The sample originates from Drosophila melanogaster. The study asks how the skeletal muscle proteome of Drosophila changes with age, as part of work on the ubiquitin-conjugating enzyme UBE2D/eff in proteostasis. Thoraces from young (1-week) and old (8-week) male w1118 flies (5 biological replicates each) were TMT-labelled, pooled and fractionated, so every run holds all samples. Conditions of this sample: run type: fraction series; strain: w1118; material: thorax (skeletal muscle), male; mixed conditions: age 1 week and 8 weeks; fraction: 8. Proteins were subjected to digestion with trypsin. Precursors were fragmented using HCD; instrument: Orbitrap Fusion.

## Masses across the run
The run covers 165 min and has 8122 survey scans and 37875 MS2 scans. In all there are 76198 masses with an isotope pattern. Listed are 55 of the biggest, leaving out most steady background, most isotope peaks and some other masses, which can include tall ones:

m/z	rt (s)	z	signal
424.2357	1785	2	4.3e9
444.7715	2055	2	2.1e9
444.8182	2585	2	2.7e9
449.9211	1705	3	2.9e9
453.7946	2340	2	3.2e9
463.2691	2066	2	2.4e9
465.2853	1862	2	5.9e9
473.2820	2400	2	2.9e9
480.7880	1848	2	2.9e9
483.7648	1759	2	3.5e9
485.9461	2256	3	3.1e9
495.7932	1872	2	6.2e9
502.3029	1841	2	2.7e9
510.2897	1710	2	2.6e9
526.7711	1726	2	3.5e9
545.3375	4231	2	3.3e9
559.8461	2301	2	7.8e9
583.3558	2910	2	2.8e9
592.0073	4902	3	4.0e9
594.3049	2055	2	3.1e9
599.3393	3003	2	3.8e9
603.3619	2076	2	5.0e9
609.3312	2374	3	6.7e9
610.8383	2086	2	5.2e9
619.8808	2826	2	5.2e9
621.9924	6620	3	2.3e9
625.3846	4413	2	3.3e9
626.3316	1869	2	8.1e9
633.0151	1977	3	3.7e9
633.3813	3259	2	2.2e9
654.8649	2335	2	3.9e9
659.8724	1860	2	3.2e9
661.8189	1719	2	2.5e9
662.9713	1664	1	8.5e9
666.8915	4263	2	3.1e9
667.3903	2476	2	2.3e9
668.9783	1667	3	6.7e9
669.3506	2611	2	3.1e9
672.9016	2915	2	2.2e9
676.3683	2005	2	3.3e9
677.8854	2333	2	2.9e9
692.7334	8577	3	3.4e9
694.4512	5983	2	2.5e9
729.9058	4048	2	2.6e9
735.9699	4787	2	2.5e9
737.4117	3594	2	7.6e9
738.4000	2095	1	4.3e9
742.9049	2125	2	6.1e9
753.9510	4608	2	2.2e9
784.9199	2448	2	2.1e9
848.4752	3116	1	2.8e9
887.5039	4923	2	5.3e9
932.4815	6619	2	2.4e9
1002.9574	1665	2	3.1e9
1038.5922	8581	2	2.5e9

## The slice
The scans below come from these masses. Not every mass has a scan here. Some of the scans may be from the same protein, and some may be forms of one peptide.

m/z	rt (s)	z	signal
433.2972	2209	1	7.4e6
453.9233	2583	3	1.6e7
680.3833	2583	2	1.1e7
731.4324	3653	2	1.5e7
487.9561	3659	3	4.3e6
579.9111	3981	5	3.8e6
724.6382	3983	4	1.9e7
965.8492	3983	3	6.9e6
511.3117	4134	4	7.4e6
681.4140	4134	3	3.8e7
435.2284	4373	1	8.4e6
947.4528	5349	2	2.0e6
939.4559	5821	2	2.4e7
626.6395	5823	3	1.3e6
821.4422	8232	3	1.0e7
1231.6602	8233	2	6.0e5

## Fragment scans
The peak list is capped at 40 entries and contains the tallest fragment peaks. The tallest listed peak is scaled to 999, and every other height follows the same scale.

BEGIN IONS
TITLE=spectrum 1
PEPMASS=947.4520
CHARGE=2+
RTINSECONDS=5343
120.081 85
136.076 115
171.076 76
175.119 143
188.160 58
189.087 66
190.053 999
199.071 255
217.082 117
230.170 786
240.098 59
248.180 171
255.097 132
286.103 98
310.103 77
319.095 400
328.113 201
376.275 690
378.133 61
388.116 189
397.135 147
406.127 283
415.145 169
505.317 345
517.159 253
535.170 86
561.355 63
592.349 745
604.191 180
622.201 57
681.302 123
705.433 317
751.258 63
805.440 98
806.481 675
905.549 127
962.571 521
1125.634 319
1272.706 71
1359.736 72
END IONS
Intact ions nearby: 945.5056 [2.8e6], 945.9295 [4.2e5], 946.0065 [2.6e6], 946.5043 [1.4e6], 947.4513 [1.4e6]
Explained peaks: {"376.275": "y1+", "505.317": "y2+", "592.349": "y3+", "705.433": "y4+", "806.481": "y5+", "905.549": "y6+", "962.571": "y7+", "1125.634": "y8+", "1272.706": "y9+", "1359.736": "y10+", "190.053": "b1+", "319.095": "b2+", "406.127": "b3+", "535.170": "b4+", "622.201": "b5+", "255.097": "b2-CH4SO+", "388.116": "b3-H2O+", "517.159": "b4-H2O+", "604.191": "b5-H2O+", "751.258": "b6-H2O+", "378.133": "a3+", "189.087": "int. ES-CO", "199.071": "int. ES-H2O", "217.082": "int. ES", "120.081": "immonium F", "136.076": "immonium Y", "230.170": "whole tag"}
Possible identities: {"(ac)-M(ox)ESESFYGVTLSEK(tmt)": "99%"}
Source protein: GEO09167p1 (Nph, Q9VAC4)

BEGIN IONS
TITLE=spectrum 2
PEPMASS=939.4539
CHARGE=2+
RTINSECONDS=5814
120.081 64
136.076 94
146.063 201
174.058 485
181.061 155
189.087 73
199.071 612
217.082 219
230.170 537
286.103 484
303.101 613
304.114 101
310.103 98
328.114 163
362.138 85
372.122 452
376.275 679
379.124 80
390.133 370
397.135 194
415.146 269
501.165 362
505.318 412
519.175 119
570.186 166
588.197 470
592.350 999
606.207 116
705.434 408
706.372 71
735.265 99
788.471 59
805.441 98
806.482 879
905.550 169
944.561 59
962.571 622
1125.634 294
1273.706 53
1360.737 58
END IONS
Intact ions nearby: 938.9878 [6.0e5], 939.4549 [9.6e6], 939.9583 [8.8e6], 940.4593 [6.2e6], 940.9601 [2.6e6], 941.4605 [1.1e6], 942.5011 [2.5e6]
Against scan 1, this peptide measures about 16.00 Da lighter. Recurring here: scan 1's y1+, y2+, y3+, y4+, y5+, y6+, y7+ and y8+. Shifted by that mass: that scan's b1+ to 174.058, b2+ to 303.101, b3+ to 390.133, b4+ to 519.175, b5+ to 606.207.
Explained peaks: {"376.275": "y1+", "505.318": "y2+", "592.350": "y3+", "705.434": "y4+", "806.482": "y5+", "905.550": "y6+", "962.571": "y7+", "1125.634": "y8+", "174.058": "b1+", "303.101": "b2+", "390.133": "b3+", "519.175": "b4+", "606.207": "b5+", "788.471": "y5-H2O+", "944.561": "y7-H2O+", "372.122": "b3-H2O+", "501.165": "b4-H2O+", "588.197": "b5-H2O+", "735.265": "b6-H2O+", "146.063": "a1+", "362.138": "a3+", "189.087": "int. ES-CO", "199.071": "int. ES-H2O", "217.082": "int. ES", "286.103": "int. SES-H2O", "304.114": "int. SES", "120.081": "immonium F", "136.076": "immonium Y", "230.170": "whole tag"}
Possible identities: {"(ac)-MESESFYGVTLSEK(tmt)": "99%"}
Source protein: GEO09167p1 (Nph, Q9VAC4)

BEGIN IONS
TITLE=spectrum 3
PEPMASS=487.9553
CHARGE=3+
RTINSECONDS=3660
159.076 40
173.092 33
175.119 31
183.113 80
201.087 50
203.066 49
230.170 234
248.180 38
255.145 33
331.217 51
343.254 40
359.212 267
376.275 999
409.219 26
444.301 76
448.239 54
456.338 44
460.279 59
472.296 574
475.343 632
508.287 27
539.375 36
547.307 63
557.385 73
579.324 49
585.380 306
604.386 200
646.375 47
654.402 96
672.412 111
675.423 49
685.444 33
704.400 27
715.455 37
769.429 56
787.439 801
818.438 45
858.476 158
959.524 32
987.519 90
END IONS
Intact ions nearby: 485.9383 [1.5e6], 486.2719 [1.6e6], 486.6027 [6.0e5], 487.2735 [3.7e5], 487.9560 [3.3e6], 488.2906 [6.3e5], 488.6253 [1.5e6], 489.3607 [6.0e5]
Explained peaks: {"376.275": "y1+", "475.343": "y2+", "604.386": "y3+", "675.423": "y4+", "359.212": "b1+", "472.296": "b2+", "585.380": "b3+", "672.412": "b4+", "787.439": "b5+", "858.476": "b6+", "987.519": "b7+", "654.402": "b4-H2O+", "769.429": "b5-H2O+", "331.217": "a1+", "444.301": "a2+", "557.385": "a3+", "959.524": "a7+", "173.092": "int. AE-CO", "201.087": "int. AE", "203.066": "int. SD", "230.170": "whole tag"}
Possible identities: {"(tmt)-ELLSDAEVK(tmt)": "99%"}
Source protein: Xaa-Pro aminopeptidase ApepP (ApepP, Q9VJG0)

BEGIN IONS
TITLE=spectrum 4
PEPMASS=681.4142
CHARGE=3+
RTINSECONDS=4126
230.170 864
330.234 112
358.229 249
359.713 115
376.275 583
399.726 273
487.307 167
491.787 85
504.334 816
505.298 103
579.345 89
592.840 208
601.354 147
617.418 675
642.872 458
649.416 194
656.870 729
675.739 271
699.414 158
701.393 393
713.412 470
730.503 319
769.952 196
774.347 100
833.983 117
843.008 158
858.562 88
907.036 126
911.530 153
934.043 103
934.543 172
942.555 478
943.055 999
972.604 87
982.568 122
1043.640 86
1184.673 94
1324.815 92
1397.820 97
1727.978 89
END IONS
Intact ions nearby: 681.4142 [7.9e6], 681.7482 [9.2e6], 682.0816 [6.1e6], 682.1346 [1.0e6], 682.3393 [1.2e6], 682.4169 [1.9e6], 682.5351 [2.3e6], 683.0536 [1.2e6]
Explained peaks: {"376.275": "y1+", "504.334": "y2+", "617.418": "y3+", "730.503": "y4+", "858.562": "y5+", "972.604": "y6+", "1043.640": "y7+", "1324.815": "y10+", "843.008": "y13++", "358.229": "b1+", "505.298": "b2+", "359.713": "b4++", "1184.673": "b9+", "592.840": "b9++", "656.870": "b10++", "713.412": "b11++", "769.952": "b12++", "833.983": "b13++", "487.307": "y2-NH3+", "701.393": "b4-NH3+", "399.726": "b5-NH3++", "911.530": "b6-NH3+", "982.568": "b7-NH3+", "491.787": "b7-NH3++", "330.234": "a1+", "675.739": "p-NH3+++", "230.170": "whole tag"}
Possible identities: {"(tmt)-QFGRPLAANQLIQK(tmt)": "99%"}
Source protein: glutaryl-CoA dehydrogenase (ETF) (152078_at, Q9VMC6)

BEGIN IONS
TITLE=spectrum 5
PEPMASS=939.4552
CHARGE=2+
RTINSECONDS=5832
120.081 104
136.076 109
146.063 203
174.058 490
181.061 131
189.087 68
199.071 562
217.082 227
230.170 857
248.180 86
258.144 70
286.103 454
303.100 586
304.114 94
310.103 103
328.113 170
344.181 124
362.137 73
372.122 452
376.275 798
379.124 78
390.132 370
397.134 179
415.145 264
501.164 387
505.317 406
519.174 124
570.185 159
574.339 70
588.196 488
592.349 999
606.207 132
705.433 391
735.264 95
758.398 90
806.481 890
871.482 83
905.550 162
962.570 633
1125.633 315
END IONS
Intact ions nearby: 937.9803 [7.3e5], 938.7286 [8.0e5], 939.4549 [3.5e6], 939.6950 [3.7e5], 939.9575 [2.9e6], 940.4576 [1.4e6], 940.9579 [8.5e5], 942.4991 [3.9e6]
The same precursor as scan 2 and at about the same time. Shared peaks include that scan's y1+, y2+, y3+, y4+, y5+, y6+, y7+ and y8+.
Explained peaks: {"376.275": "y1+", "505.317": "y2+", "592.349": "y3+", "705.433": "y4+", "806.481": "y5+", "905.550": "y6+", "962.570": "y7+", "1125.633": "y8+", "174.058": "b1+", "303.100": "b2+", "390.132": "b3+", "519.174": "b4+", "606.207": "b5+", "574.339": "y3-H2O+", "372.122": "b3-H2O+", "501.164": "b4-H2O+", "588.196": "b5-H2O+", "735.264": "b6-H2O+", "146.063": "a1+", "362.137": "a3+", "189.087": "int. ES-CO", "199.071": "int. ES-H2O", "217.082": "int. ES", "258.144": "int. GVT", "286.103": "int. SES-H2O", "304.114": "int. SES", "120.081": "immonium F", "136.076": "immonium Y", "230.170": "whole tag"}
Possible identities: {"(ac)-MESESFYGVTLSEK(tmt)": "99%"}
Source protein: GEO09167p1 (Nph, Q9VAC4)

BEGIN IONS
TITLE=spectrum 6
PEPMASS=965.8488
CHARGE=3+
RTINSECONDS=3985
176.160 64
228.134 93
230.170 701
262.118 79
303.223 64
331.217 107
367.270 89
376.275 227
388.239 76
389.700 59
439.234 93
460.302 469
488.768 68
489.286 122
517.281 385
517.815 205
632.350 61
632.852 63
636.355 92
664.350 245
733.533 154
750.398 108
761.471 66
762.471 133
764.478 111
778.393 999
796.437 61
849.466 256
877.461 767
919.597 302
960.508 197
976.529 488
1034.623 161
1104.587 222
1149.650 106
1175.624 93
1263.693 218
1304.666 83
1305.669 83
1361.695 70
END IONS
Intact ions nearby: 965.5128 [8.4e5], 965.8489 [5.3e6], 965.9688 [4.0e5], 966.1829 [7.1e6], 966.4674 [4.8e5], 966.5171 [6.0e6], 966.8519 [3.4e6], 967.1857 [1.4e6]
Explained peaks: {"376.275": "y1+", "733.533": "y2+", "367.270": "y2++", "919.597": "y4+", "460.302": "y4++", "1034.623": "y5+", "517.815": "y5++", "1149.650": "y6+", "1263.693": "y7+", "632.350": "y7++", "796.437": "y10++", "960.508": "y13++", "331.217": "b1+", "388.239": "b2+", "517.281": "b3+", "664.350": "b4+", "778.393": "b5+", "877.461": "b6+", "976.529": "b7+", "1104.587": "b8+", "1175.624": "b9+", "1304.666": "b10+", "303.223": "a1+", "489.286": "a3+", "636.355": "a4+", "750.398": "a5+", "849.466": "a6+", "228.134": "int. VQ", "262.118": "int. FN", "230.170": "whole tag", "632.852": "y7++ iso1", "1305.669": "b10+ iso1"}
Possible identities: {"(tmt)-TGEFNVVQAETNINDDGEK(tmt)K(tmt)": "99%"}
Source protein: GEO09167p1 (Nph, Q9VAC4)

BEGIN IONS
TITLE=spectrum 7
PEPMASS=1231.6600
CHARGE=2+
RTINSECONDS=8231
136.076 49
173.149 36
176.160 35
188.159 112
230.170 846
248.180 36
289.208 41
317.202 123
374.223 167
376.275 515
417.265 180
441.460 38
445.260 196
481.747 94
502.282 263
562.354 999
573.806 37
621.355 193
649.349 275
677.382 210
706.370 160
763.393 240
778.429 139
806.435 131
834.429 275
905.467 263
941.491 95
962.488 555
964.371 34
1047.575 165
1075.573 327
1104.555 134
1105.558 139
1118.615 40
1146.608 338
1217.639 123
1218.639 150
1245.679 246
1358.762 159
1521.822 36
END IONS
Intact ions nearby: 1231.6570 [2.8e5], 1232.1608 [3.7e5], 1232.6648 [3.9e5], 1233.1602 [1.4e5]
Explained peaks: {"376.275": "y1+", "562.354": "y2+", "677.382": "y3+", "778.429": "y4+", "941.491": "y5+", "1104.555": "y6+", "1217.639": "y7+", "317.202": "b1+", "374.223": "b2+", "445.260": "b3+", "502.282": "b4+", "649.349": "b5+", "706.370": "b6+", "763.393": "b7+", "834.429": "b8+", "905.467": "b9+", "962.488": "b10+", "1075.573": "b11+", "1146.608": "b12+", "1245.679": "b13+", "1358.762": "b14+", "1521.822": "b15+", "806.435": "y12-NH3++", "289.208": "a1+", "417.265": "a3+", "621.355": "a5+", "1047.575": "a11+", "1118.615": "a12+", "136.076": "immonium Y", "230.170": "whole tag", "1105.558": "y6+ iso1", "1218.639": "y7+ iso1"}
Possible identities: {"(tmt)-SGAGFGGAAGLAVLYYTDWK(tmt)": "99%"}
Source protein: GEO11443p1 (UQCR-6.4, Q500Y7)

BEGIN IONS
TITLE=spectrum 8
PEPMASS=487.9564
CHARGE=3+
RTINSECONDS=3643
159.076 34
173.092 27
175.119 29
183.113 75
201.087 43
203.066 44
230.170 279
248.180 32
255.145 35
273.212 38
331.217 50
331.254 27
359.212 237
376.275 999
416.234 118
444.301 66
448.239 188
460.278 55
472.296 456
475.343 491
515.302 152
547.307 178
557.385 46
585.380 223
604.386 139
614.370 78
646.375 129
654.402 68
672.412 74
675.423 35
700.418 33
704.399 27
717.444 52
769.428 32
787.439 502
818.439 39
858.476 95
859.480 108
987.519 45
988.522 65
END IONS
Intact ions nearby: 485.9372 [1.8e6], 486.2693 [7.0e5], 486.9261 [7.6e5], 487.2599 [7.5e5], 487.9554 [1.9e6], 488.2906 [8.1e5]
Same precursor as scan 3 and at about the same time. The peaks in common include scan 3's b4+, b5+, b6+, b7+, y1+, y2+, y3+ and y4+.
Explained peaks: {"376.275": "y1+", "475.343": "y2+", "604.386": "y3+", "675.423": "y4+", "359.212": "b1+", "472.296": "b2+", "585.380": "b3+", "672.412": "b4+", "787.439": "b5+", "858.476": "b6+", "987.519": "b7+", "654.402": "b4-H2O+", "769.428": "b5-H2O+", "331.217": "a1+", "444.301": "a2+", "557.385": "a3+", "173.092": "int. AE-CO", "201.087": "int. AE", "203.066": "int. SD", "230.170": "whole tag"}
Possible identities: {"(tmt)-ELLSDAEVK(tmt)": "99%"}
Source protein: Xaa-Pro aminopeptidase ApepP (ApepP, Q9VJG0)

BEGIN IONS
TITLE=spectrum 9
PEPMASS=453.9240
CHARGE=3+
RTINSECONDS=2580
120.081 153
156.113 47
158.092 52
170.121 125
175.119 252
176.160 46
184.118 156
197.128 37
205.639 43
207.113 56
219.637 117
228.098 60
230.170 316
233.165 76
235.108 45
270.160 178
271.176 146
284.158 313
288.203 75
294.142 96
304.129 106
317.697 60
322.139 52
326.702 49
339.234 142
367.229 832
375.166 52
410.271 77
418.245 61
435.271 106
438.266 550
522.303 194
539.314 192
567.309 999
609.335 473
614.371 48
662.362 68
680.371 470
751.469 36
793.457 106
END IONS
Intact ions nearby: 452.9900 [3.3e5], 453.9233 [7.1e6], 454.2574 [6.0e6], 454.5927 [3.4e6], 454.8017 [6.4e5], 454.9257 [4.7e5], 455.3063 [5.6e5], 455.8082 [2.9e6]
Explained peaks: {"175.119": "y1+", "288.203": "y2+", "435.271": "y3+", "522.303": "y4+", "609.335": "y5+", "680.371": "y6+", "793.457": "y7+", "367.229": "b1+", "184.118": "b1++", "438.266": "b2+", "219.637": "b2++", "567.309": "b3+", "284.158": "b3++", "158.092": "y1-NH3+", "271.176": "y2-NH3+", "418.245": "y3-NH3+", "662.362": "y6-H2O+", "339.234": "a1+", "410.271": "a2+", "539.314": "a3+", "207.113": "int. SF-CO", "235.108": "int. SF", "304.129": "int. SSF-H2O", "322.139": "int. SSF", "120.081": "immonium F", "230.170": "whole tag"}
Possible identities: {"(tmt)-HAEIASSFIR": "99%"}
Source protein: GEO11443p1 (UQCR-6.4, Q500Y7)

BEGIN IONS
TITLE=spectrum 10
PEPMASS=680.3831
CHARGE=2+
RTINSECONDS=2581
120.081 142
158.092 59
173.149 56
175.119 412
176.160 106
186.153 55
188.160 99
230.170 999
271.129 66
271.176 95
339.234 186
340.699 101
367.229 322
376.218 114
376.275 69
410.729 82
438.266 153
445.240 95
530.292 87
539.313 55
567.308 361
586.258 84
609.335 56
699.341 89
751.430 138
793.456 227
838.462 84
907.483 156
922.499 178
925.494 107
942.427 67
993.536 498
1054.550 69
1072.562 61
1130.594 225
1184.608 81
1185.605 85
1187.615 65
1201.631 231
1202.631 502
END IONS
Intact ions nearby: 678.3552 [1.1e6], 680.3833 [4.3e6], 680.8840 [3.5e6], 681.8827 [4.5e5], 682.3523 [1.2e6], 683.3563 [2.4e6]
The same neutral mass as scan 9, in a different charge state and at about the same time. Shared peaks include that scan's b1+, b2+, b3+, y1+, y5+ and y7+.
Explained peaks: {"175.119": "y1+", "609.335": "y5+", "793.456": "y7+", "922.499": "y8+", "993.536": "y9+", "367.229": "b1+", "438.266": "b2+", "567.308": "b3+", "751.430": "b5+", "376.218": "b5++", "838.462": "b6+", "925.494": "b7+", "1072.562": "b8+", "158.092": "y1-NH3+", "271.176": "y2-NH3+", "410.729": "b6-H2O++", "907.483": "b7-H2O+", "1054.550": "b8-H2O+", "339.234": "a1+", "539.313": "a3+", "120.081": "immonium F", "230.170": "whole tag"}
Possible identities: {"(tmt)-HAEIASSFIR": "99%"}
Source protein: GEO11443p1 (UQCR-6.4, Q500Y7)

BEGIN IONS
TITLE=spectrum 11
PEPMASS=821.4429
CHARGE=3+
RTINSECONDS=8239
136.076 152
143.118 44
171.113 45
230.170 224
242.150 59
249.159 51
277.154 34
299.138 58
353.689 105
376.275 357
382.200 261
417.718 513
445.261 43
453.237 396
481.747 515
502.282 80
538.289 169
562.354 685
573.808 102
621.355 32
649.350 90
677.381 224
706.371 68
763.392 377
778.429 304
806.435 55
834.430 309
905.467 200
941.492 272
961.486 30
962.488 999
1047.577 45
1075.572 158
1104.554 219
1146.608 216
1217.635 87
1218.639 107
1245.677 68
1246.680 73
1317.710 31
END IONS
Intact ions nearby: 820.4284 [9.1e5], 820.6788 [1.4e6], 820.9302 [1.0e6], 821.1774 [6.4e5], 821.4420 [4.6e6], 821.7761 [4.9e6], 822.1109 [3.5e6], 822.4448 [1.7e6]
Same neutral mass as scan 7, in a different charge state and at about the same time. Shared peaks include scan 7's b13+, y1+, y2+, y3+, y4+, y5+, y6+ and y7+.
Explained peaks: {"376.275": "y1+", "562.354": "y2+", "677.381": "y3+", "778.429": "y4+", "941.492": "y5+", "1104.554": "y6+", "1217.635": "y7+", "445.261": "b3+", "502.282": "b4+", "649.350": "b5+", "706.371": "b6+", "763.392": "b7+", "834.430": "b8+", "905.467": "b9+", "962.488": "b10+", "1075.572": "b11+", "1146.608": "b12+", "1245.677": "b13+", "806.435": "y12-NH3++", "621.355": "a5+", "1047.577": "a11+", "143.118": "int. GL-CO", "171.113": "int. GL", "242.150": "int. AGL", "249.159": "int. LY-CO", "277.154": "int. LY", "136.076": "immonium Y", "230.170": "whole tag", "1218.639": "y7+ iso1", "1246.680": "b13+ iso1"}
Possible identities: {"(tmt)-SGAGFGGAAGLAVLYYTDWK(tmt)": "99%"}
Source protein: GEO11443p1 (UQCR-6.4, Q500Y7)

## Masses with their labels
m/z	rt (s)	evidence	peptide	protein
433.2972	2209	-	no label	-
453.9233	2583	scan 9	(tmt)-HAEIASSFIR	UQCR-6.4
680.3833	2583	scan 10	(tmt)-HAEIASSFIR	UQCR-6.4
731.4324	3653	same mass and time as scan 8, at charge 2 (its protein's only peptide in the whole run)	(tmt)-ELLSDAEVK(tmt)	ApepP (rests on one peptide)
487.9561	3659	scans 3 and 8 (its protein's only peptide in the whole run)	(tmt)-ELLSDAEVK(tmt)	ApepP (rests on one peptide)
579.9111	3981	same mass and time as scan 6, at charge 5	(tmt)-TGEFNVVQAETNINDDGEK(tmt)K(tmt)	Nph
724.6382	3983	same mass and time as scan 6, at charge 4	(tmt)-TGEFNVVQAETNINDDGEK(tmt)K(tmt)	Nph
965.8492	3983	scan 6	(tmt)-TGEFNVVQAETNINDDGEK(tmt)K(tmt)	Nph
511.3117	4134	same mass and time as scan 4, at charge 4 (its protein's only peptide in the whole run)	(tmt)-QFGRPLAANQLIQK(tmt)	glutaryl-CoA dehydrogenase (ETF) (Q9VMC6) (rests on one peptide)
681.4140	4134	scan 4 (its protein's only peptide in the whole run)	(tmt)-QFGRPLAANQLIQK(tmt)	glutaryl-CoA dehydrogenase (ETF) (Q9VMC6) (rests on one peptide)
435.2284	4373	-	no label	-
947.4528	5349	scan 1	(ac)-M(ox)ESESFYGVTLSEK(tmt)	Nph
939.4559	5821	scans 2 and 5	(ac)-MESESFYGVTLSEK(tmt)	Nph
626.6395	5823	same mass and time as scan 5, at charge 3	(ac)-MESESFYGVTLSEK(tmt)	Nph
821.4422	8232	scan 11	(tmt)-SGAGFGGAAGLAVLYYTDWK(tmt)	UQCR-6.4
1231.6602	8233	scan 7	(tmt)-SGAGFGGAAGLAVLYYTDWK(tmt)	UQCR-6.4

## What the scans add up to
- Scans 1, 2, 5 and 6: 2 peptides of GEO09167p1 (Nph, Q9VAC4). These scans cover residues 1-14 and 49-68 of its 156 residues.
- Scans 7, 9, 10 and 11: 2 peptides of GEO11443p1 (UQCR-6.4, Q500Y7). These scans cover residues 11-40 of its 57 residues.